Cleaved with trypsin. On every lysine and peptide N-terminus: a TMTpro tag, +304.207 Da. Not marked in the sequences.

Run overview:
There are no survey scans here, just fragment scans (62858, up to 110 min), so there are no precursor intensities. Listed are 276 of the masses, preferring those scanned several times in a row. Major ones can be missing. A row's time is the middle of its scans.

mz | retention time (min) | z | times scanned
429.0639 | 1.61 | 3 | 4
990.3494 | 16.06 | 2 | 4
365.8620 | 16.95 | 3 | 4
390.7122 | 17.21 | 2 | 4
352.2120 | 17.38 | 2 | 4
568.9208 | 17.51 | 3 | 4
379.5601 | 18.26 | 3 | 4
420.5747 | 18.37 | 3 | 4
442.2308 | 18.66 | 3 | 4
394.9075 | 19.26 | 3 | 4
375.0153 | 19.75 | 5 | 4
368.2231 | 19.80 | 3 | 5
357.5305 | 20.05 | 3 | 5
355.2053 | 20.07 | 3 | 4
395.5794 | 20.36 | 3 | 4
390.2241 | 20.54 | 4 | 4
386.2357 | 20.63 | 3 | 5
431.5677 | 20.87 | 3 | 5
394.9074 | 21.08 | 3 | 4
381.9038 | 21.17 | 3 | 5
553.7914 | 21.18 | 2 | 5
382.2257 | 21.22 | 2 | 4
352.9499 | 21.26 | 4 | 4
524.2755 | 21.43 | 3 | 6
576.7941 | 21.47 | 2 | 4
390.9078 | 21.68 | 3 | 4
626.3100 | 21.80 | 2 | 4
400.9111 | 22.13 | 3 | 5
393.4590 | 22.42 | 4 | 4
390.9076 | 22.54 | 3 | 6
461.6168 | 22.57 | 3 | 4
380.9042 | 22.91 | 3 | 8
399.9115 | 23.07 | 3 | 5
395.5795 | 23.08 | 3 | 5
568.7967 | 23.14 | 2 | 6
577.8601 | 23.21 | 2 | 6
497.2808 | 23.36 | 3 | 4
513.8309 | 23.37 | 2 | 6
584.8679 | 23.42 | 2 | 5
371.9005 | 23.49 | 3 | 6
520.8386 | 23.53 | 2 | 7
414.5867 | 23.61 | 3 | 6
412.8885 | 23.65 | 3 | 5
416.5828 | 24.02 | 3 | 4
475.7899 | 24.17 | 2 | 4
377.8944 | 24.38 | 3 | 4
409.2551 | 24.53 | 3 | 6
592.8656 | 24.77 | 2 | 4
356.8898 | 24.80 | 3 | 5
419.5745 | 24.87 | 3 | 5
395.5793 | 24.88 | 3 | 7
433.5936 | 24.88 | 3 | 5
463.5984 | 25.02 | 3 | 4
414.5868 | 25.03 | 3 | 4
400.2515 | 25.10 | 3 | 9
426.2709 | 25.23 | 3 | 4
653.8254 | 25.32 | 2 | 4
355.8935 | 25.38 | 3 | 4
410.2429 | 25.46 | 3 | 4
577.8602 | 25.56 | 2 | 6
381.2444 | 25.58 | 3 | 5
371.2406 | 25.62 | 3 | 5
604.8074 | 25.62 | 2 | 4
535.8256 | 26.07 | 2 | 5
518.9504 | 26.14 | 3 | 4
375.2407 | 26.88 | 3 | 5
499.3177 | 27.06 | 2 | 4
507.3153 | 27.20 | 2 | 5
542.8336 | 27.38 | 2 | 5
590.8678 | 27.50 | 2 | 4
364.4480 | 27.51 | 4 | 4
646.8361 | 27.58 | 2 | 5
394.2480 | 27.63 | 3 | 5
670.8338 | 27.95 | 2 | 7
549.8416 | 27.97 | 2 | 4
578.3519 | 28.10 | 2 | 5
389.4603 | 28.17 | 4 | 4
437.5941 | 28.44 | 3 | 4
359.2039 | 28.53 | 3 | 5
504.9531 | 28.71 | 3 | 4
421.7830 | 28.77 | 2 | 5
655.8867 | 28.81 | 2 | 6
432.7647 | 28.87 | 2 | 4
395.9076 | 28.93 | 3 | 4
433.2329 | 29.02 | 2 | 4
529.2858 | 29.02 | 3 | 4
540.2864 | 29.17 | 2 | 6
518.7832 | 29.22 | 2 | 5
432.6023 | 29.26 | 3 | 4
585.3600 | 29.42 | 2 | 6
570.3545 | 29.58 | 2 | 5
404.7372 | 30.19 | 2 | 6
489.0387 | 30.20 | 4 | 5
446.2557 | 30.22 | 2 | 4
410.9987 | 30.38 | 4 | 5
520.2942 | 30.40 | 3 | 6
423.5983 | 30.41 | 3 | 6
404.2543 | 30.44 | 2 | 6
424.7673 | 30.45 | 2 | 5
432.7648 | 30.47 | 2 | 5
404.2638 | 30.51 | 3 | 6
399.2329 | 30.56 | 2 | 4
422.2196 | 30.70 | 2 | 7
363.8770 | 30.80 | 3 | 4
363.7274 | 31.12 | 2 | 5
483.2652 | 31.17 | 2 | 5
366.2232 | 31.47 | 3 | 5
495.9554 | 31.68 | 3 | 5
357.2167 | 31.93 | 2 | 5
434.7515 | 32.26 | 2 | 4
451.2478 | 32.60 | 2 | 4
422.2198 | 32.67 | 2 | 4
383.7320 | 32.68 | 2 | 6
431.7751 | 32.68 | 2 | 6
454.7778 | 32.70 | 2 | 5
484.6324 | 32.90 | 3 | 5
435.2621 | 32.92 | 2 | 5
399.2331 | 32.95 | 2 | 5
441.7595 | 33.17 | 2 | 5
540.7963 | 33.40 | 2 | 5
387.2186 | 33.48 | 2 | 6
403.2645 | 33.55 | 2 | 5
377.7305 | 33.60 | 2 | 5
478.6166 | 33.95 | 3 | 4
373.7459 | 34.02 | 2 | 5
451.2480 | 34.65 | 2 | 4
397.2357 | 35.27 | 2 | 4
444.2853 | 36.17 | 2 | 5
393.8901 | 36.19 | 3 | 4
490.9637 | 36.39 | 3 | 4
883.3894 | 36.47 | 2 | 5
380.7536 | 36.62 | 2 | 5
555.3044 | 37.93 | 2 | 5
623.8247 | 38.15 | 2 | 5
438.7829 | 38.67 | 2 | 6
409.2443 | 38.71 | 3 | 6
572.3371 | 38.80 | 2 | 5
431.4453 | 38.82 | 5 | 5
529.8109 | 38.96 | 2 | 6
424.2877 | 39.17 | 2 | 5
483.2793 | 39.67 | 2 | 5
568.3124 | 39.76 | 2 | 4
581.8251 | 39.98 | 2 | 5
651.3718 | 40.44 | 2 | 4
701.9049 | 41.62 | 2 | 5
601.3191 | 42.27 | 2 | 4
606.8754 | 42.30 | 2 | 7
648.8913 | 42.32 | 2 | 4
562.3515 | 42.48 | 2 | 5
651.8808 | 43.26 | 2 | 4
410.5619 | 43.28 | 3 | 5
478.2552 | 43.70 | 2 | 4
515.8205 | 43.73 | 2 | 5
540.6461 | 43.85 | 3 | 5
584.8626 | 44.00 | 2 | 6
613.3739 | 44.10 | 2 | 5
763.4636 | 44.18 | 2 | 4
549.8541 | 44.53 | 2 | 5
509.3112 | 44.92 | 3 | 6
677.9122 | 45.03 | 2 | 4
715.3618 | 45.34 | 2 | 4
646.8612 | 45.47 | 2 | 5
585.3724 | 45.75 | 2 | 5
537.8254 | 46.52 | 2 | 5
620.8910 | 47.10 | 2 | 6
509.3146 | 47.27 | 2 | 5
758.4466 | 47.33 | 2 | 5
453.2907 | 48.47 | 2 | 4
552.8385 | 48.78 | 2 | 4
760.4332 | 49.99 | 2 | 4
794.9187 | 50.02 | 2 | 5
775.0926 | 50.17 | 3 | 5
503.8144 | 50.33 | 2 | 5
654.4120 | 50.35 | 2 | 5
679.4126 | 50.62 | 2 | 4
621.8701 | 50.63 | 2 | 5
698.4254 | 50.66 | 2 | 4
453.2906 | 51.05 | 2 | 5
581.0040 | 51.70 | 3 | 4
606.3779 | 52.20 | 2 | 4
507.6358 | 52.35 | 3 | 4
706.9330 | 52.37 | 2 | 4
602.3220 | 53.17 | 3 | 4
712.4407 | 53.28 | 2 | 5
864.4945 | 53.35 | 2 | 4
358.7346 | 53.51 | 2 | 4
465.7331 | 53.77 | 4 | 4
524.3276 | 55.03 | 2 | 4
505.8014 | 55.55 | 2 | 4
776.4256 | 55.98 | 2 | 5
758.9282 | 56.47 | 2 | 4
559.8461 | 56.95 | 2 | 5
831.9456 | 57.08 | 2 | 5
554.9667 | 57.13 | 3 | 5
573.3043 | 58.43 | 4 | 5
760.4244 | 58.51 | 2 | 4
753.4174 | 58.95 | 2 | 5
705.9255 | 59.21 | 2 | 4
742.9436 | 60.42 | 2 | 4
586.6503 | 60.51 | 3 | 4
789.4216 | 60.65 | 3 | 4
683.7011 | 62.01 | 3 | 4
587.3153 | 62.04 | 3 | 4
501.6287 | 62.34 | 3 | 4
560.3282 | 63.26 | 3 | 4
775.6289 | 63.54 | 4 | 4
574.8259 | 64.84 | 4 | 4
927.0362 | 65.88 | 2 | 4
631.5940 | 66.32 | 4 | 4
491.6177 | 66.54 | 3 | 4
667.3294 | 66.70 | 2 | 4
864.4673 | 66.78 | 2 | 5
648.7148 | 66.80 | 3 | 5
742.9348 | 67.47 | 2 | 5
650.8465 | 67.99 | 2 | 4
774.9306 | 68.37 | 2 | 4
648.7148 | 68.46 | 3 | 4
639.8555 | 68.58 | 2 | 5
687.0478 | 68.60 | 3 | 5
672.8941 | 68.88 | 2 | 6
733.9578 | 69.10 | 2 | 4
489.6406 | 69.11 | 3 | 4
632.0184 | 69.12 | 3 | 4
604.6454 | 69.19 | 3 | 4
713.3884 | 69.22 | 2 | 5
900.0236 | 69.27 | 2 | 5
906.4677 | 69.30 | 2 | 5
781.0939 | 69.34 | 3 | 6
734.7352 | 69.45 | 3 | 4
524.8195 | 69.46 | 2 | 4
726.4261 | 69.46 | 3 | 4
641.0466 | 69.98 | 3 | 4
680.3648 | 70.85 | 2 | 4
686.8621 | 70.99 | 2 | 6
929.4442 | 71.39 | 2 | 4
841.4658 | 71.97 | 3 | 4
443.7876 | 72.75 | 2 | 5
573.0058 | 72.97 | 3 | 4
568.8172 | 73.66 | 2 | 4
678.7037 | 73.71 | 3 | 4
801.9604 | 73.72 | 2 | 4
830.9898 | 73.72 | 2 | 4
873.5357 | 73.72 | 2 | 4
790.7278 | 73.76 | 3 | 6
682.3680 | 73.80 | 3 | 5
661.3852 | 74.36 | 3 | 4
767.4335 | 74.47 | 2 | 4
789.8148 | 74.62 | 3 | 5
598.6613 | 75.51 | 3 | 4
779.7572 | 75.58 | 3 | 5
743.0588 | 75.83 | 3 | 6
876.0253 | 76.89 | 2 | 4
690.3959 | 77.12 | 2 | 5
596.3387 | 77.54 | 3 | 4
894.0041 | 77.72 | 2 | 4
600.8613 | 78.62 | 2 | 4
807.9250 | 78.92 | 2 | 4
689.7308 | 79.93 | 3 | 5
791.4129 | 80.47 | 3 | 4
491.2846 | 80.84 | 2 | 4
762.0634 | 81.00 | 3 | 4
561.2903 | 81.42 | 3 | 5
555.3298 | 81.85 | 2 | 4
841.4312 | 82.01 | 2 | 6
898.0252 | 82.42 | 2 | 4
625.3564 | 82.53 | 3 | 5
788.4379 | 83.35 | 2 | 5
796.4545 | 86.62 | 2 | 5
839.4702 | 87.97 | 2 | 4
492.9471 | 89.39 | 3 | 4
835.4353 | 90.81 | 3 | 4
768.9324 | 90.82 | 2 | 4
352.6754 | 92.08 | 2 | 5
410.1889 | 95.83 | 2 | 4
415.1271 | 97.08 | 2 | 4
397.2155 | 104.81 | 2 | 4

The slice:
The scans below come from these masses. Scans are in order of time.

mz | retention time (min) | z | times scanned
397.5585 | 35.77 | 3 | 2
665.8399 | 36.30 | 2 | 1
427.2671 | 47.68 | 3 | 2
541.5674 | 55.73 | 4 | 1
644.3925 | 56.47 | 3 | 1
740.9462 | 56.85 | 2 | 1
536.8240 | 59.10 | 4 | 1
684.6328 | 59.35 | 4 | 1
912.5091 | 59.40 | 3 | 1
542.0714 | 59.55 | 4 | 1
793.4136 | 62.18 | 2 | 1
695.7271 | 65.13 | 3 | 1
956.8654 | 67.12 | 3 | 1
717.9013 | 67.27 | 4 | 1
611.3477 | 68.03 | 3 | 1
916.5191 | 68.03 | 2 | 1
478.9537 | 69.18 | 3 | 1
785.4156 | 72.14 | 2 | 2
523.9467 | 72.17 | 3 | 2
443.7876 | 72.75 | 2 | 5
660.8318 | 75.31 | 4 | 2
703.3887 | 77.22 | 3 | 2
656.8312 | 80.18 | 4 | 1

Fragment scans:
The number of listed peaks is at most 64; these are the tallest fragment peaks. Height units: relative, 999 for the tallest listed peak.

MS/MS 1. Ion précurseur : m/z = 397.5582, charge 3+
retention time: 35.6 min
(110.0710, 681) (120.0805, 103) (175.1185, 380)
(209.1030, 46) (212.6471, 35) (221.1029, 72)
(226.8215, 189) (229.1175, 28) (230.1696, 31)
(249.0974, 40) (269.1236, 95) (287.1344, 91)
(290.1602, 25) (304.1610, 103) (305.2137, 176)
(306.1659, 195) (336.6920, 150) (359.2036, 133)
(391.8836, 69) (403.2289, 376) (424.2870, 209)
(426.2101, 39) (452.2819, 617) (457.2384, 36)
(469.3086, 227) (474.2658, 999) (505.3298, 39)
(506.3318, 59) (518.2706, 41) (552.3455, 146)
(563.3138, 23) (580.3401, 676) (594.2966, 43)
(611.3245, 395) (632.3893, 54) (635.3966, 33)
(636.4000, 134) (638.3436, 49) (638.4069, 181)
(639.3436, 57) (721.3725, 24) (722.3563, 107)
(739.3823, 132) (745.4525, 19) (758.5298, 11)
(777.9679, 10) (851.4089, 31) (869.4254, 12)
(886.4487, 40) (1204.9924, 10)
ID: FQHAVER
Probability: 99%
Peak annotations: y4 at 474.27; imm(H) at 110.07; b2 at 580.34; b1 at 452.28; y5 at 611.32; y1 at 175.12; y3 at 403.23; a1 at 424.29; y5(2+) at 306.17; intact tag at 305.21; a2 at 552.35; b3(2+) at 359.20; y6 at 739.38; y6-17 at 722.36; y2 at 304.16; imm(F) at 120.08; y2-17 at 287.13; precursor-17(3+) at 391.88; int(HA) at 209.10; y5-17 at 594.30; y4-17 at 457.24; int(VE) at 229.12; y6-18 at 721.37; b2-17 at 563.31

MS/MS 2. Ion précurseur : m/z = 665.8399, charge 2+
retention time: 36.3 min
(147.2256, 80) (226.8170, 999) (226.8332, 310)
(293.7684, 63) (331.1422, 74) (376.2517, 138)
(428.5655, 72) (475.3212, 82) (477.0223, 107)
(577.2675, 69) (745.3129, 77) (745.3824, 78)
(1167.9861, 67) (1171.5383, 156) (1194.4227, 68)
ID: unassigned

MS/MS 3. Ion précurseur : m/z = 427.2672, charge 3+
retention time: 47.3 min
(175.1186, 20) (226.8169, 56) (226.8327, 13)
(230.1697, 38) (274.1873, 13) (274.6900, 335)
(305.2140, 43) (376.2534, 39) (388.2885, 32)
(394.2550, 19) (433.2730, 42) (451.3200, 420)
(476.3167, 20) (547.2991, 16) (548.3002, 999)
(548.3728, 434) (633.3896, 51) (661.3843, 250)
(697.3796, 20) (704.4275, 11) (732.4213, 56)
ID: AGDIAPK
Probability: 99%
Peak annotations: b3 at 548.30; y2 at 548.37; y1 at 451.32; y2(2+) at 274.69; b4 at 661.38; b5 at 732.42; a4 at 633.39; intact tag at 305.21; b2 at 433.27; b1 at 376.25; a5 at 704.43

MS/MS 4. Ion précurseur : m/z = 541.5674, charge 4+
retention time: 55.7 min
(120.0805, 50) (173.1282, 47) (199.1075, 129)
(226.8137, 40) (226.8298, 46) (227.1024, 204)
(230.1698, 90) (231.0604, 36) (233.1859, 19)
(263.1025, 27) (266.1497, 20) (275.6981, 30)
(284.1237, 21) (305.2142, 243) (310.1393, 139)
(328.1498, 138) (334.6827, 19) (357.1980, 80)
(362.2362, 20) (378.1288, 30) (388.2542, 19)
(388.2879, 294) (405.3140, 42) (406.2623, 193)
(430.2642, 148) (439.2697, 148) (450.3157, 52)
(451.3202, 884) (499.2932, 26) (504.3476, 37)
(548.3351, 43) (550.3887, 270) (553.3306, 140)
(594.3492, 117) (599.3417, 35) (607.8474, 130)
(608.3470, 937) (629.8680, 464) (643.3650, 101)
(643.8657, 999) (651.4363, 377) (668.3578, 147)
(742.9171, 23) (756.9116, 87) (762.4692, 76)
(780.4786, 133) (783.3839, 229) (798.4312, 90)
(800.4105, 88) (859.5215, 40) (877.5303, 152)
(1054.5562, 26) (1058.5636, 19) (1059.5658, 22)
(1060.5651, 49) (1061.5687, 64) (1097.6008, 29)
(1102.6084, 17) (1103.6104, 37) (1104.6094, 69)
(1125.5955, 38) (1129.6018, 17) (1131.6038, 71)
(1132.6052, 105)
ID: TFDDKAPETVK
Probability: 99%
Peak annotations: b6(2+) at 643.87; b5(2+) at 608.35; y1 at 451.32; y3 at 651.44; y2 at 550.39; intact tag at 305.21; b4 at 783.38; int(PE) at 227.10; b1 at 406.26; y5 at 877.53; y5-18(2+) at 430.26; y5(2+) at 439.27; b3 at 668.36; b2 at 553.33; int(PET-18) at 310.14; int(PET) at 328.15; y4 at 780.48; int(PE-28) at 199.11; b9-18(2+) at 798.43; b8(2+) at 756.91; y4-18 at 762.47; imm(F) at 120.08; int(DK) at 548.34; y5-18 at 859.52; int(KA) at 504.35; int(DD) at 231.06; b5-18(2+) at 599.34; y2(2+) at 275.70; int(FDD) at 378.13; int(FD) at 263.10

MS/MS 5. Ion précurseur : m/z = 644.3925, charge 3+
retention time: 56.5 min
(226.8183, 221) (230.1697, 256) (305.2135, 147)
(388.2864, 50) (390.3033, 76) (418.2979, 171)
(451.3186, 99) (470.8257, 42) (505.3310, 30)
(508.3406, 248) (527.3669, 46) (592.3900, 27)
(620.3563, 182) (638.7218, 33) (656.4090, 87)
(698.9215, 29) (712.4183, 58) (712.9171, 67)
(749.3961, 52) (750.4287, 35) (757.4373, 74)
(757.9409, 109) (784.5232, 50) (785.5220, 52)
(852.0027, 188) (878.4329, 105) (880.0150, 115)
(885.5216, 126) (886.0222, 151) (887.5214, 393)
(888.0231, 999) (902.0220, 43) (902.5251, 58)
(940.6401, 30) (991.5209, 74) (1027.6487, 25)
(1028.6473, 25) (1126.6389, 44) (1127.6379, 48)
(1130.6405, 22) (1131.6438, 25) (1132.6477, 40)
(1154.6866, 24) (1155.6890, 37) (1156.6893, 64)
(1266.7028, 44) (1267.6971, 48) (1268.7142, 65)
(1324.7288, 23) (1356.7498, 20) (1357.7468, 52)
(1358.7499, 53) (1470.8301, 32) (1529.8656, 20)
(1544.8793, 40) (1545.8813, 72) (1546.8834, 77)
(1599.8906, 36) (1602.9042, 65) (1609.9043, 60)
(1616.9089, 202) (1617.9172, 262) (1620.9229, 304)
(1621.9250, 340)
ID: LSDEELKGK
Probability: 99%
Peak annotations: y2 at 508.34; b3 at 620.36; b1 at 418.30; intact tag at 305.21; y8(2+) isotope at 757.94; b5 at 878.43; y1 at 451.32; y6(2+) at 656.41; a1 at 390.30; b6 at 991.52; y8(2+) at 757.44; b7(2+) isotope at 712.92; b7(2+) at 712.42; b4 at 749.40; y4(2+) at 527.37; y3(2+) at 470.83; precursor-17(3+) at 638.72; b2 at 505.33; y3 at 940.64

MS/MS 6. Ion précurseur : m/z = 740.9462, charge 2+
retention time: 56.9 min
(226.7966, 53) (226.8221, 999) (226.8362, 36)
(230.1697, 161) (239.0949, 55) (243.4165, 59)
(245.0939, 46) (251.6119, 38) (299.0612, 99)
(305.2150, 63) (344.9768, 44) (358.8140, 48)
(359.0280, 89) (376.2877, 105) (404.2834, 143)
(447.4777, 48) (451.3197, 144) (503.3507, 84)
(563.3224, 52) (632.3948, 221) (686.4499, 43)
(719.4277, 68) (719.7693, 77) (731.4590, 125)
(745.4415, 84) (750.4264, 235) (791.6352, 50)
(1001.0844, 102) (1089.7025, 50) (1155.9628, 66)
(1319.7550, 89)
ID: VVEVPSDK
Probability: 75%
Peak annotations: y4 at 750.43; b3 at 632.39; y1 at 451.32; b1 at 404.28; b4 at 731.46; a1 at 376.29; b2 at 503.35; intact tag at 305.22

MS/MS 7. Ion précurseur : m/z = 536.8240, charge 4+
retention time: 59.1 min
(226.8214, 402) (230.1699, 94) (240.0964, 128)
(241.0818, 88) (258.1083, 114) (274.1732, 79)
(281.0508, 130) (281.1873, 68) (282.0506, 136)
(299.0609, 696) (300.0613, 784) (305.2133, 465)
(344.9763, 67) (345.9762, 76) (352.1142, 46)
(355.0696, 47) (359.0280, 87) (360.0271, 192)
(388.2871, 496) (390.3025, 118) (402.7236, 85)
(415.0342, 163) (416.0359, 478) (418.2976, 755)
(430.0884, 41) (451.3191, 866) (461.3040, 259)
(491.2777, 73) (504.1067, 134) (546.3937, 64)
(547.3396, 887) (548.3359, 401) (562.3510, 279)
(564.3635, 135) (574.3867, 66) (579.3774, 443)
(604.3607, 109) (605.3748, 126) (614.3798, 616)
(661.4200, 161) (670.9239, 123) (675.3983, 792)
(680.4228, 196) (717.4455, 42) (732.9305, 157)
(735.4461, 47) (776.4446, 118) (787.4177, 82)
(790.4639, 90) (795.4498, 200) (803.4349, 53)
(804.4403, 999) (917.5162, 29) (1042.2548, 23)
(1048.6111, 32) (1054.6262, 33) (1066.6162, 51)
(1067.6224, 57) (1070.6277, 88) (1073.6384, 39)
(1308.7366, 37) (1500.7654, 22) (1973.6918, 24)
ID: LEQEIKDTQK
Probability: 99%
Peak annotations: b4 at 804.44; b2 at 547.34; y1 at 451.32; b3 at 675.40; b1 at 418.30; y5(2+) at 614.38; intact tag at 305.21; y2 at 579.38; int(KD) at 548.34; y2-17 at 562.35; y4 at 795.45; y3 at 680.42; int(IKD) at 661.42; b7(2+) at 732.93; int(EQ-18) at 240.10; y5-18(2+) at 605.37; y6(2+) at 670.92; a4 at 776.44; a1 at 390.30; int(EQ) at 258.11; y8-18(2+) at 790.46; b4-17 at 787.42; int(IK) at 546.39; y7(2+) at 735.45; b5 at 917.52

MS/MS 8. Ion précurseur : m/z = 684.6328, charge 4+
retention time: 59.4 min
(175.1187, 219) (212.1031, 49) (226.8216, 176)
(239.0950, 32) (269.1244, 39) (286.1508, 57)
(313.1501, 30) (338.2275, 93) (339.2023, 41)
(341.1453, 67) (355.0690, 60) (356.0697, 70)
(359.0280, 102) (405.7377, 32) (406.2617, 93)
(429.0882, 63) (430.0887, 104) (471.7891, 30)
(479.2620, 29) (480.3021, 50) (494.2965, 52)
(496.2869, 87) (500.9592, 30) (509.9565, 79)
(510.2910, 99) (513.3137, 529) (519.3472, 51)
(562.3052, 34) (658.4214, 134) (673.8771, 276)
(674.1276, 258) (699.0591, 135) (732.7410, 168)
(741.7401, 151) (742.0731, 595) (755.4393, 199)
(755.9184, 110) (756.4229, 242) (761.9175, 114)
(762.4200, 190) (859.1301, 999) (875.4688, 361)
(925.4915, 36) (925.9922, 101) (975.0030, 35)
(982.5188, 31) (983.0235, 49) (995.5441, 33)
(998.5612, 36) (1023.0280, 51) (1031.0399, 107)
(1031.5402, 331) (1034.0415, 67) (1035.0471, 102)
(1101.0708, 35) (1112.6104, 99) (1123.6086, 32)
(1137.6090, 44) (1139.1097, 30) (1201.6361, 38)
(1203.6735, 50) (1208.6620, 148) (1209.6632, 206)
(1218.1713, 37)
ID: TIRPNTPESARPNEILEPLQR
Probability: 99%
Peak annotations: y4 at 513.31; y11-18(2+) at 673.88; y1 at 175.12; y10 isotope at 1209.66; y6 at 755.44; y13(2+) isotope at 762.42; b17(3+) at 741.74; y10 at 1208.66; b3-17 at 658.42; y13(2+) at 761.92; b11-17(2+) at 755.92; y18(2+) at 1031.04; b14-17(2+) at 925.99; b11(3+) isotope at 510.29; b1 at 406.26; b3(2+) at 338.23; y4-17 at 496.29; b11(3+) at 509.96; int(PNE) at 341.15; y2-17 at 286.15; b6(2+) at 494.30; b2 at 519.35; y17(2+) isotope at 983.02; int(PLQ) at 339.20; y16(2+) at 925.49; y17(2+) at 982.52; int(PNT) at 313.15

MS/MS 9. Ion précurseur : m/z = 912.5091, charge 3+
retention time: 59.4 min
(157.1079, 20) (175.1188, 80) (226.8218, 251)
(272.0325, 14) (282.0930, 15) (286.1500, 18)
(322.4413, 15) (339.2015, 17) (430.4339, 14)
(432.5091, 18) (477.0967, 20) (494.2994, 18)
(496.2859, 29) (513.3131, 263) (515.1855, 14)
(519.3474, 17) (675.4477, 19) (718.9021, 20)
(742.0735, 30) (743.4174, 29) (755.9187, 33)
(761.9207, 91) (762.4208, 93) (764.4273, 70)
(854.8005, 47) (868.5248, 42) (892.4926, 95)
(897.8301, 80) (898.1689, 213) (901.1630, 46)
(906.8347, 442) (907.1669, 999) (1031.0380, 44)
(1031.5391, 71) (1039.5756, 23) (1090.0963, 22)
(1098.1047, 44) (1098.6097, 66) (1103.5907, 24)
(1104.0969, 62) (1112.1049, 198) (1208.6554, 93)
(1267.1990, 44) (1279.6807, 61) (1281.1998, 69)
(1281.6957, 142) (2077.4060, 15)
The same neutral mass as scan 8, at another charge and at about the same time. Shared peaks include that scan's b2, b6(2+), y1, y4, y10, y13(2+) and y18(2+).
ID: TIRPNTPESARPNEILEPLQR
Probability: 90%
Peak annotations: precursor-17(3+) isotope at 907.17; precursor-17(3+) at 906.83; y4 at 513.31; b17(2+) at 1112.10; b20(2+) isotope at 1281.70; y10 at 1208.66; y13(2+) isotope at 762.42; y13(2+) at 761.92; y1 at 175.12; y18(2+) isotope at 1031.54; b11(2+) at 764.43; b20(2+) at 1281.20; b17-17(2+) isotope at 1104.10; y18(2+) at 1031.04; y7 at 868.52; b11-17(2+) at 755.92; y4-17 at 496.29; b17-17(2+) at 1103.59; y1-18 at 157.11; b3 at 675.45; b6(2+) at 494.30; y2-17 at 286.15; int(PLQ) at 339.20; b2 at 519.35

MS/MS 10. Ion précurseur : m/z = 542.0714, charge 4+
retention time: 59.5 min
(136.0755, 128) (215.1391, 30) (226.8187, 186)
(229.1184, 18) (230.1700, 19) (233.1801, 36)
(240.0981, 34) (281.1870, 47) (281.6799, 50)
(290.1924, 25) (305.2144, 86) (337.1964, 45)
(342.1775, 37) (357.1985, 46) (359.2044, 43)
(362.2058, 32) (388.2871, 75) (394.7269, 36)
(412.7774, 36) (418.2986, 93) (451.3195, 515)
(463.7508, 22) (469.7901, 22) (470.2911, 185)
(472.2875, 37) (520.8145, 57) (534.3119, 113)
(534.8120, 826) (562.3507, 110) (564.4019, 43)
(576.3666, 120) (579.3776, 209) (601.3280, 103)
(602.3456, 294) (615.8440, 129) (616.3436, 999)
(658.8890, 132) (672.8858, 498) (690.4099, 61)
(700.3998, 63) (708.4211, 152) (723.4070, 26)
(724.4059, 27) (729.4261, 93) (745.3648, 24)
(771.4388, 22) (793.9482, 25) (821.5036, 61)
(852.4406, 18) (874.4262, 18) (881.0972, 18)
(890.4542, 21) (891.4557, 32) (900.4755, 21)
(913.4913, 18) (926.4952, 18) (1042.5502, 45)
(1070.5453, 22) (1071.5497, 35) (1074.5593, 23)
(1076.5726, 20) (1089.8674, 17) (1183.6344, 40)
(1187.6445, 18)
ID: SKDEYILEQK
Probability: 99%
Peak annotations: b5(2+) at 616.34; b4(2+) at 534.81; y1 at 451.32; b6(2+) at 672.89; y2 at 579.38; b3(2+) at 470.29; y3 at 708.42; imm(Y) at 136.08; y2-17 at 562.35; b7(2+) at 729.43; intact tag at 305.21; y4 at 821.50; y3-18 at 690.41; y2-17(2+) at 281.68; b2(2+) at 412.78; b8(2+) at 793.95; y2(2+) at 290.19

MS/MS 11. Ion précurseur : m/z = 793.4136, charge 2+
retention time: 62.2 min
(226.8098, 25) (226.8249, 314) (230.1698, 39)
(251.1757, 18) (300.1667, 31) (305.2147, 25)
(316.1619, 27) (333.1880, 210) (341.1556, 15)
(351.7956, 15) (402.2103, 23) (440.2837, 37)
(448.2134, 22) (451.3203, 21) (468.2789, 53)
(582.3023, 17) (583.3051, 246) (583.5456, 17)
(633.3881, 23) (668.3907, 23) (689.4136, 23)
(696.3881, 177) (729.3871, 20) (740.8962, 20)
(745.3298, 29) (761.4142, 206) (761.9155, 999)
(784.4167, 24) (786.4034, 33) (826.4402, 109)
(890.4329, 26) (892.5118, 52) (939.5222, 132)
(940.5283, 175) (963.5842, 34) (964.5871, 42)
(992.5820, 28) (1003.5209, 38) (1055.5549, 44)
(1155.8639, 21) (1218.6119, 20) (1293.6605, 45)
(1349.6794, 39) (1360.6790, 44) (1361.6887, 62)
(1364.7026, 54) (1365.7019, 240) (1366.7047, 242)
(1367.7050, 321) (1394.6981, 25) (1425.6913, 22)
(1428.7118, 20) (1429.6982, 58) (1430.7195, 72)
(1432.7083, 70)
ID: YDIPVVM[Oxidation]DSAR
Probability: 99%
Peak annotations: b2 at 583.31; y3 at 333.19; precursor-64(2+) at 761.41; b3 at 696.39; y9-64 at 939.52; y8-64 at 826.44; b1 at 468.28; b5 at 892.51; y9 at 1003.52; a1 at 440.28; y3-17 at 316.16; y8 at 890.43; intact tag at 305.21; precursor-18(2+) at 784.42; a3 at 668.39; y4 at 448.21; y7-64 at 729.39

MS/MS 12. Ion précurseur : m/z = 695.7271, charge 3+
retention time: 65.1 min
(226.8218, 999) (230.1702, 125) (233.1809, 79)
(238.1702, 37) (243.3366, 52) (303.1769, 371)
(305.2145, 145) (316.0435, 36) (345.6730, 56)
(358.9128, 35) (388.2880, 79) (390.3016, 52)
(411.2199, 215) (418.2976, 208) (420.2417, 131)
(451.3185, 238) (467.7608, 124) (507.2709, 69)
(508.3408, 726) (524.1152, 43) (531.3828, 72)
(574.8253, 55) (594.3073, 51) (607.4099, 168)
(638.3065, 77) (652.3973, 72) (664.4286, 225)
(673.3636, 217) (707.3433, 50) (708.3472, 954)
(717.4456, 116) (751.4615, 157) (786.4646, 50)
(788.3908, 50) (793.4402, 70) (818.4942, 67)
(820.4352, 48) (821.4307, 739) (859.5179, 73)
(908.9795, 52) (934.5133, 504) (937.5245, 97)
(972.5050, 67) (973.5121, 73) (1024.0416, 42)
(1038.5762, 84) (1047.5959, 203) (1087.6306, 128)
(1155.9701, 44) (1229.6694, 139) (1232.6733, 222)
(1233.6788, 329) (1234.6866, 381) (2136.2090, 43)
ID: SDSNILITGESGVGK
Probability: 99%
Peak annotations: b4 at 708.35; b5 at 821.43; y2 at 508.34; b6 at 934.51; y1 at 451.32; y4 at 664.43; b7 at 1047.60; y3 at 607.41; y5 at 751.46; intact tag at 305.21; y7 at 937.52; y8 at 1038.58; a5 at 793.44; b2 at 507.27; b3 at 594.31
Probably mixed in: IIADAAIDAGR [z=2] - y3 at 303.18; b2 at 531.38; y7 at 673.36; b4 at 717.45; y8 at 788.39; b6 at 859.52; y10 at 972.51; b8 at 1087.63

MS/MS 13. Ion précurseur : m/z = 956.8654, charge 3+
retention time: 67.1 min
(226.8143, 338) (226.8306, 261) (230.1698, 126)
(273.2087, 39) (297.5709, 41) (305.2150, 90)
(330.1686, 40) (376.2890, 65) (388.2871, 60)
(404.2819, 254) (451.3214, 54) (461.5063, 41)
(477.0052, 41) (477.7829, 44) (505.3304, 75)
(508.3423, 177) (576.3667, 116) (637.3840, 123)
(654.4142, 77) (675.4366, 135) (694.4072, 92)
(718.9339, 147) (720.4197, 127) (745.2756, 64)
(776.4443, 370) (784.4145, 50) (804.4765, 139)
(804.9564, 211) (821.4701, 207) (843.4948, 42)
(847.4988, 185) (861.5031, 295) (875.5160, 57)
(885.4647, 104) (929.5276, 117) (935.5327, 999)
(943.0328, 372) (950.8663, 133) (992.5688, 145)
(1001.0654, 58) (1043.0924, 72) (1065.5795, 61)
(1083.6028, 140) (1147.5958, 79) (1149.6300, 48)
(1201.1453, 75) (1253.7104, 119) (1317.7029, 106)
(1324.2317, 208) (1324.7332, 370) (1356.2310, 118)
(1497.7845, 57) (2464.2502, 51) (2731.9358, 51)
ID: VTAVEAKEDGIYVTM[Oxidation]EGK
Probability: 99%
Peak annotations: precursor-64(3+) at 935.53; b12(2+) at 943.03; b9(2+) at 776.44; b11(2+) at 861.50; b1 at 404.28; b10(2+) at 804.96; y5-64 at 821.47; y2 at 508.34; b8(2+) at 718.93; b13(2+) at 992.57; y7-64 at 1083.60; b5 at 804.48; b4 at 675.44; precursor-18(3+) at 950.87; y4-64 at 720.42; y3 at 637.38; y9-64 at 1253.71; b3 at 576.37; y9 at 1317.70; y5 at 885.46; intact tag at 305.22; y7 at 1147.60; b7(2+) at 654.41; b2 at 505.33; b14(2+) at 1043.09; a1 at 376.29; y11-64 at 1497.78; b6 at 875.52; y1 at 451.32; y4 at 784.41

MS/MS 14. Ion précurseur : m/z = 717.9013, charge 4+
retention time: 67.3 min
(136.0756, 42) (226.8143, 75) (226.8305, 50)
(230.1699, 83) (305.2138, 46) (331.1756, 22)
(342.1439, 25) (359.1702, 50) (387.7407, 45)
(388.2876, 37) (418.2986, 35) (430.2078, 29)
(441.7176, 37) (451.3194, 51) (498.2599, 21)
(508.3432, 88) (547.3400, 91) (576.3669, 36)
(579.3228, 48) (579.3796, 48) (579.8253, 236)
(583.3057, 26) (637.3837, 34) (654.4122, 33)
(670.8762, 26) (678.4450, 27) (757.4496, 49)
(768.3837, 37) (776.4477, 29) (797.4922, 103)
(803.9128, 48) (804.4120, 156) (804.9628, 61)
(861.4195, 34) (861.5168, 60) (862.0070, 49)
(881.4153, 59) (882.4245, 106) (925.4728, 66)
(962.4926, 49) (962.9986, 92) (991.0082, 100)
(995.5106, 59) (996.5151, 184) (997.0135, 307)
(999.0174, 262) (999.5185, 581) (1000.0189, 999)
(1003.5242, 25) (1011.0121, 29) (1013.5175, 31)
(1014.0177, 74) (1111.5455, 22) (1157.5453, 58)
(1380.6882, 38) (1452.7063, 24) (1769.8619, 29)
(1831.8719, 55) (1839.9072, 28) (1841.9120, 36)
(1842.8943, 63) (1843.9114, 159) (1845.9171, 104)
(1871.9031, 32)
The same neutral mass as scan 13, at another charge and at about the same time. Shared peaks include that scan's b3, b7(2+), b9(2+), b10(2+), y1, y2 and y3.
ID: VTAVEAKEDGIYVTM[Oxidation]EGK
Probability: 90%
Peak annotations: y2 at 508.34; b10(2+) at 804.96; y1 at 451.32; intact tag at 305.21; imm(Y) at 136.08; b3 at 576.37; y3 at 637.38; b7(2+) at 654.41; b9(2+) at 776.45

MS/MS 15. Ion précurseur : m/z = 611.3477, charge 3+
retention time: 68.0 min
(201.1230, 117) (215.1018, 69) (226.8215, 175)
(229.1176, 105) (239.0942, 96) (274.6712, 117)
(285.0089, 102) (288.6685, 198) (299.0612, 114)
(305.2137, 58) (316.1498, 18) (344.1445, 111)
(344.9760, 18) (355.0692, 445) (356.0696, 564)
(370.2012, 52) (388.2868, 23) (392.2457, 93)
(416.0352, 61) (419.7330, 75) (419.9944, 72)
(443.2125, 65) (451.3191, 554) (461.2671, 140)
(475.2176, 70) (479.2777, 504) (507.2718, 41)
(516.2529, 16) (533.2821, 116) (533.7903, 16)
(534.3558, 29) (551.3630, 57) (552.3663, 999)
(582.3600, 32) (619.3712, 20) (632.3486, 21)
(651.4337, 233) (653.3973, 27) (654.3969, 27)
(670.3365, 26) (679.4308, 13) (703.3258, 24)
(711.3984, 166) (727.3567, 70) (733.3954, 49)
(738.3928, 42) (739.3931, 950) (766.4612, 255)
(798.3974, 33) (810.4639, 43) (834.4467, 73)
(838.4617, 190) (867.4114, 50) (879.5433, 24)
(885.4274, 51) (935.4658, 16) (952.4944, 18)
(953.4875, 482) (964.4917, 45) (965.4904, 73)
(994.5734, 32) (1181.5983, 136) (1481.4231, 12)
ID: SSPYVDLDVTK
Probability: 99%
Peak annotations: y2 at 552.37; b4 at 739.39; y1 at 451.32; b2 at 479.28; b6 at 953.49; y4 at 766.46; y3 at 651.43; b5 at 838.46; a4 at 711.40; b2-18 at 461.27; b8 at 1181.60; int(VT) at 201.12; int(DLD) at 344.14; int(DL) at 229.12; b1 at 392.25; int(PYVD) at 475.22; int(VD) at 215.10; int(VDLD) at 443.21; intact tag at 305.21; a5 at 810.46; y6 at 994.57; y2-18 at 534.36; int(PYVDLD) at 703.33; y5 at 879.54; int(DVT) at 316.15

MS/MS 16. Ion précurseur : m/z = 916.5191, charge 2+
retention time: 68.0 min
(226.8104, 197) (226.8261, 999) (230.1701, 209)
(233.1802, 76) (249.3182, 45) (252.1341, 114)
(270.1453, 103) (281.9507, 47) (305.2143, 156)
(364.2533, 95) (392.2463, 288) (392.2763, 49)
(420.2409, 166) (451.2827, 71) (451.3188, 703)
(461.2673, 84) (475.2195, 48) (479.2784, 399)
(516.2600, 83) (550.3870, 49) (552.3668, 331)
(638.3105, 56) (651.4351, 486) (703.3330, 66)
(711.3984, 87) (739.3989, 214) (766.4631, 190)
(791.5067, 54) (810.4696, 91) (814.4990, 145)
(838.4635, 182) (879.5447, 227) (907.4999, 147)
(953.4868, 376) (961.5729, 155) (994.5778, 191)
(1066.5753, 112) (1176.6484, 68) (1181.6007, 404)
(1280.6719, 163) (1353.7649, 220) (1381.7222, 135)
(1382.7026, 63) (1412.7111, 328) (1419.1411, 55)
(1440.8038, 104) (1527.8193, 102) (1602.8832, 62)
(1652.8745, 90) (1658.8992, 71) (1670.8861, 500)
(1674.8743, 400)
Same neutral mass as scan 15, at another charge and at about the same time. Recurring here: scan 15's b6, b8, y1, y2, y3, y4, y5 and y6.
ID: SSPYVDLDVTK
Probability: 99%
Peak annotations: y1 at 451.32; y3 at 651.44; b8 at 1181.60; b2 at 479.28; b6 at 953.49; y2 at 552.37; b1 at 392.25; y5 at 879.54; y9 at 1353.76; b4 at 739.40; y6 at 994.58; y4 at 766.46; b5 at 838.46; b9 at 1280.67; intact tag at 305.21; b10 at 1381.72; b7 at 1066.58; y10 at 1440.80; a1 at 364.25; a5 at 810.47; a4 at 711.40; b2-18 at 461.27; a2 at 451.28; int(PYVDLD) at 703.33; int(PYVD) at 475.22

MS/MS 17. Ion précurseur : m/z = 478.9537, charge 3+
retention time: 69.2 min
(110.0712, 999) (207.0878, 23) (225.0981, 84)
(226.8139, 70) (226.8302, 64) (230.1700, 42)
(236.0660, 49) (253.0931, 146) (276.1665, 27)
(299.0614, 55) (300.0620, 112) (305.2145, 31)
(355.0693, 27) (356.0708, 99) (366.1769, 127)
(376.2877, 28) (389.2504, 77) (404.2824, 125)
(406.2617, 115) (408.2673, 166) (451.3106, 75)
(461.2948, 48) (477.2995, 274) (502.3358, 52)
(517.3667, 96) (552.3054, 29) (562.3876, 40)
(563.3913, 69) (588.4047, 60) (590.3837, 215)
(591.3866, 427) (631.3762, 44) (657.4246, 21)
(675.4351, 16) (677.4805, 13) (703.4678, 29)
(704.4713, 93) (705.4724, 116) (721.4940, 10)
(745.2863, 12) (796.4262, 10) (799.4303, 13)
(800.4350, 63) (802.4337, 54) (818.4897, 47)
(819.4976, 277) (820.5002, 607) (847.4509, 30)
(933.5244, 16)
ID: VLASEEILTR
Probability: 90%
Peak annotations: b1 at 404.28; b2 at 517.37; y3 at 389.25; b3 at 588.40; y4 at 502.34; y5 at 631.38; intact tag at 305.21; y7 at 847.45; a1 at 376.29; y2 at 276.17; b4-18 at 657.42; b4 at 675.44; b6 at 933.52

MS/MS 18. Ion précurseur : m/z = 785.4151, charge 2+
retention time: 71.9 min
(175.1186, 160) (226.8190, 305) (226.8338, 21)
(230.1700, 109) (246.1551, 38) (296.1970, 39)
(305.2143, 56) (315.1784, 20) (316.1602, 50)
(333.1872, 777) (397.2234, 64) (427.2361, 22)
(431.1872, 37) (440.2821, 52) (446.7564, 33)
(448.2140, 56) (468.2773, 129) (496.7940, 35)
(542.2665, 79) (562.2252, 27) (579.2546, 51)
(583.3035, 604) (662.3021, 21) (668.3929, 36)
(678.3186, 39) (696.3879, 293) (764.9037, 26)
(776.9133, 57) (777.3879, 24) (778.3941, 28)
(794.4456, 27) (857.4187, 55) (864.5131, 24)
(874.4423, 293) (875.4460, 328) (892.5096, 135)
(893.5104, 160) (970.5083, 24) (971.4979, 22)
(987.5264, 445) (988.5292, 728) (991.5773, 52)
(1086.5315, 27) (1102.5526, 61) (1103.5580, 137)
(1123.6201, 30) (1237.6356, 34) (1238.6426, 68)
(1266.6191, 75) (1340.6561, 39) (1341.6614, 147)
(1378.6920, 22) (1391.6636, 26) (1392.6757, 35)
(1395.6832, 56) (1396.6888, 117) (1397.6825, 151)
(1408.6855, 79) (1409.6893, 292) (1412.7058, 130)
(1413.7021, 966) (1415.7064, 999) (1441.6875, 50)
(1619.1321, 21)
Against scan 11, the neutral mass is about 16.00 Da lighter. Recurring here: that scan's b1, b2, b3, b5, y3 and y4. Shifted by that mass: that scan's y8 to 874.44, y9 to 987.53.
ID: YDIPVVMDSAR
Probability: 99%
Peak annotations: y3 at 333.19; b2 at 583.30; y9 at 987.53; y8 isotope at 875.45; y8 at 874.44; b3 at 696.39; y1 at 175.12; b5 at 892.51; b1 at 468.28; int(PVVMD) at 542.27; y10 at 1102.55; y4 at 448.21; intact tag at 305.21; y8-17 at 857.42; a1 at 440.28; b6 at 991.58; y5 at 579.25; y3-17 at 316.16; y6 at 678.32; int(PVV) at 296.20; y2 at 246.16; y4-17 at 431.19; a3 at 668.39; b8 at 1237.64; y5-17 at 562.23; a5 at 864.51; y7 at 777.39; y9-17 at 970.51; int(PVVM) at 427.24; y3-18 at 315.18

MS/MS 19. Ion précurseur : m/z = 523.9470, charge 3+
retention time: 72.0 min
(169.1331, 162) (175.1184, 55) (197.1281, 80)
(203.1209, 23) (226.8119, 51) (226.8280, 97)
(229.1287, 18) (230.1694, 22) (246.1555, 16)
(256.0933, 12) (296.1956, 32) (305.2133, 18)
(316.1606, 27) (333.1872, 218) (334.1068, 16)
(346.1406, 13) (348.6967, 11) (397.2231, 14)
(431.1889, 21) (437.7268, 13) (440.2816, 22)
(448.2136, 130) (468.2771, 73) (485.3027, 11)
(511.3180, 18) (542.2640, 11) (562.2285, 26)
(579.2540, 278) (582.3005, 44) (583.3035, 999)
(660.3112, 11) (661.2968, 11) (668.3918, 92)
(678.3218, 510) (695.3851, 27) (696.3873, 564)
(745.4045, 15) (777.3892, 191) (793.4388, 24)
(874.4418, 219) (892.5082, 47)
The same neutral mass as scan 18, at another charge and at about the same time. Shared peaks include scan 18's y1, y2, y3, y4, y5, y6, y7 and y8.
ID: YDIPVVMDSAR
Probability: 99%
Peak annotations: b2 at 583.30; b3 at 696.39; y6 at 678.32; y5 at 579.25; y8 at 874.44; y3 at 333.19; y7 at 777.39; int(PV-28) at 169.13; y4 at 448.21; a3 at 668.39; int(PV) at 197.13; b1 at 468.28; y1 at 175.12; b5 at 892.51; int(PVV) at 296.20; y3-17 at 316.16; y5-17 at 562.23; b4 at 793.44; a1 at 440.28; y4-17 at 431.19; y2-17 at 229.13; intact tag at 305.21; y2 at 246.16; int(MDS) at 334.11; y8(2+) at 437.73; int(VMD) at 346.14; y6-18 at 660.31; int(PVVMD) at 542.26; y6-17 at 661.30

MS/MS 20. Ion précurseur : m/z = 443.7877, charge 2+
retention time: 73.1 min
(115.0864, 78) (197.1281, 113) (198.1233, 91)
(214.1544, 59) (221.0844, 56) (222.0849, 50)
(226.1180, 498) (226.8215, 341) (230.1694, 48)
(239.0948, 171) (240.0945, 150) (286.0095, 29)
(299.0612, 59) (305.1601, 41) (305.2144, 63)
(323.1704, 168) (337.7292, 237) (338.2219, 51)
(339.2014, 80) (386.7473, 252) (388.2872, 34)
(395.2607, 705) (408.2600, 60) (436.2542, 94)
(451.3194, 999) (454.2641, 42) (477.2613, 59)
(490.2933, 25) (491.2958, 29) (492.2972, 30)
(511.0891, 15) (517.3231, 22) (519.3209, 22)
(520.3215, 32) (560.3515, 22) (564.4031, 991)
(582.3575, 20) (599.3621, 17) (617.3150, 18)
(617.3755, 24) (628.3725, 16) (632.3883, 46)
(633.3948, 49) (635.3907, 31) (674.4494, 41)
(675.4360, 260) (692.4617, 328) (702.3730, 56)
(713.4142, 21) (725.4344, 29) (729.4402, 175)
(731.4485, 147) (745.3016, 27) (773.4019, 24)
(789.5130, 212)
ID: no reliable match

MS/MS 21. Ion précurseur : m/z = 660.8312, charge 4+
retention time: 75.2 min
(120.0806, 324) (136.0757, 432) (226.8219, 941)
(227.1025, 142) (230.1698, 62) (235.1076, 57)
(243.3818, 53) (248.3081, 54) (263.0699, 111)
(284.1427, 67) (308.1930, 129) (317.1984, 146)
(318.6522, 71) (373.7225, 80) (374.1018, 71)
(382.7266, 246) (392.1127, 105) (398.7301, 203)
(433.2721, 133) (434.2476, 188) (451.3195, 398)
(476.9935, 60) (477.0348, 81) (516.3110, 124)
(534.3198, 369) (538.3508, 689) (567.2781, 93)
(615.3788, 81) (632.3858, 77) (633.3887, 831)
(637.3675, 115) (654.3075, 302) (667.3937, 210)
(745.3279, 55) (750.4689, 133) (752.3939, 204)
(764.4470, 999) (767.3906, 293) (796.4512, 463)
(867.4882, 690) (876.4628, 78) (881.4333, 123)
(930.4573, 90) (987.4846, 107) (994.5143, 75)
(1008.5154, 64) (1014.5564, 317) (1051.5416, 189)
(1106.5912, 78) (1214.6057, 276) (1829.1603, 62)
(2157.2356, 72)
ID: QTVYAFLGDGEM[Oxidation]DEPESK
Probability: 99%
Peak annotations: y4 at 764.45; b3 at 633.39; b5 at 867.49; y2 at 538.35; b4 at 796.45; imm(Y) at 136.08; y1 at 451.32; b2 at 534.32; imm(F) at 120.08; b6 at 1014.56; y4(2+) at 382.73; y3 at 667.39; int(EP) at 227.10; b1 at 433.27; b2-18 at 516.31; int(M[Oxidation]D) at 263.07; int(EM[Oxidation]D) at 392.11; b3-18 at 615.38; y4-18(2+) at 373.72; y5-17 at 876.46; int(EM[Oxidation]D-18) at 374.10; y6 at 1008.52; int(YA) at 235.11
Probably mixed in: DM[Oxidation]SLYGLEDYTVVR [z=3] - b2 at 567.28; y5 at 637.37; b3 at 654.31; y6 at 752.39; b4 at 767.39; y7 at 881.43; b5 at 930.46; y8 at 994.51; y9 at 1051.54; y10 at 1214.61

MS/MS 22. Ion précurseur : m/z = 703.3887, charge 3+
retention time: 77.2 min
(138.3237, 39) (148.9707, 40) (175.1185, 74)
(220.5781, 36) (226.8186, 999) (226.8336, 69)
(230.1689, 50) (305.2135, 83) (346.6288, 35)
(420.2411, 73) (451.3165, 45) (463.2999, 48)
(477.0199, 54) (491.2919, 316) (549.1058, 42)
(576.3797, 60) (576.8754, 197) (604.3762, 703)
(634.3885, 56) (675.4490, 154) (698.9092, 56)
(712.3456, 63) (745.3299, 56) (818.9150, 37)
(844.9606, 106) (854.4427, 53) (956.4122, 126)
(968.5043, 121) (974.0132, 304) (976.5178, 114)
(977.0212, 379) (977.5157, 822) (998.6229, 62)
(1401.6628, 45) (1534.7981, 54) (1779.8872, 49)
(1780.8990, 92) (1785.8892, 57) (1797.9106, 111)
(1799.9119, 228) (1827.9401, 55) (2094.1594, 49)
ID: DYEEDFKTALLR
Probability: 90%
Peak annotations: y7(2+) at 576.88; b5 at 956.41; y11(2+) at 844.96; intact tag at 305.21; y1 at 175.12; b1 at 420.24; b3 at 712.35; y8(2+) at 634.39; y9(2+) at 698.91; b9(2+) at 854.44; b8(2+) at 818.92

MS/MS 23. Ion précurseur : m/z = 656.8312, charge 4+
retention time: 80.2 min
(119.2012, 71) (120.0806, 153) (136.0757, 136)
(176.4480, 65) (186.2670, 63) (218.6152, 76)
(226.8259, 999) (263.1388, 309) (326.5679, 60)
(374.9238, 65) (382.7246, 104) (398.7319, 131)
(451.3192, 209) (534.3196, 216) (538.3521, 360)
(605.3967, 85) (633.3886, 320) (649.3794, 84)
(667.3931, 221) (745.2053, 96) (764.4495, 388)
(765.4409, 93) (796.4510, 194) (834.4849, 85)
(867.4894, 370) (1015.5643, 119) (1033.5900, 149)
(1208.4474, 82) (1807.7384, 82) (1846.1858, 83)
Against scan 21, this peptide measures about 16.00 Da lighter. Shared peaks include scan 21's b3, b4, b5, y1, y2, y3, y4 and y4(2+).
ID: QTVYAFLGDGEMDEPESK
Probability: 90%
Peak annotations: y4 at 764.45; b5 at 867.49; y2 at 538.35; b3 at 633.39; int(VY) at 263.14; y3 at 667.39; b2 at 534.32; y1 at 451.32; b4 at 796.45; imm(F) at 120.08; imm(Y) at 136.08; y4(2+) at 382.72; a3 at 605.40; y3-18 at 649.38

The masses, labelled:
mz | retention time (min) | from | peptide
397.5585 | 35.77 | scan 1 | FQHAVER
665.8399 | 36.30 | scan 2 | unknown
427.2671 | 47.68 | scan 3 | AGDIAPK
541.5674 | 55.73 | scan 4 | TFDDKAPETVK
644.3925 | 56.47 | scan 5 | LSDEELKGK
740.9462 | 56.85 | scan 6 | VVEVPSDK (uncertain)
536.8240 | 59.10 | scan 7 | LEQEIKDTQK
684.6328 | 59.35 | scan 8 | TIRPNTPESARPNEILEPLQR
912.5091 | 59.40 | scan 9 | TIRPNTPESARPNEILEPLQR
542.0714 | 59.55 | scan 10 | SKDEYILEQK
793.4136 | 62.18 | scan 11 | YDIPVVM[Oxidation]DSAR
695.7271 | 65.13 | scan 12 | SDSNILITGESGVGK
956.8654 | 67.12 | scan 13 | VTAVEAKEDGIYVTM[Oxidation]EGK
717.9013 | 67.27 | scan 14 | VTAVEAKEDGIYVTM[Oxidation]EGK
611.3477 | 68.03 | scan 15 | SSPYVDLDVTK
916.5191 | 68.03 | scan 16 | SSPYVDLDVTK
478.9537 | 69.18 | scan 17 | VLASEEILTR
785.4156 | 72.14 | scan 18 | YDIPVVMDSAR
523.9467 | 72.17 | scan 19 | YDIPVVMDSAR
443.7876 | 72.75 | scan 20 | unknown
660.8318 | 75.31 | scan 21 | QTVYAFLGDGEM[Oxidation]DEPESK
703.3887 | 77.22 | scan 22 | DYEEDFKTALLR
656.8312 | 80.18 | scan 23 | QTVYAFLGDGEMDEPESK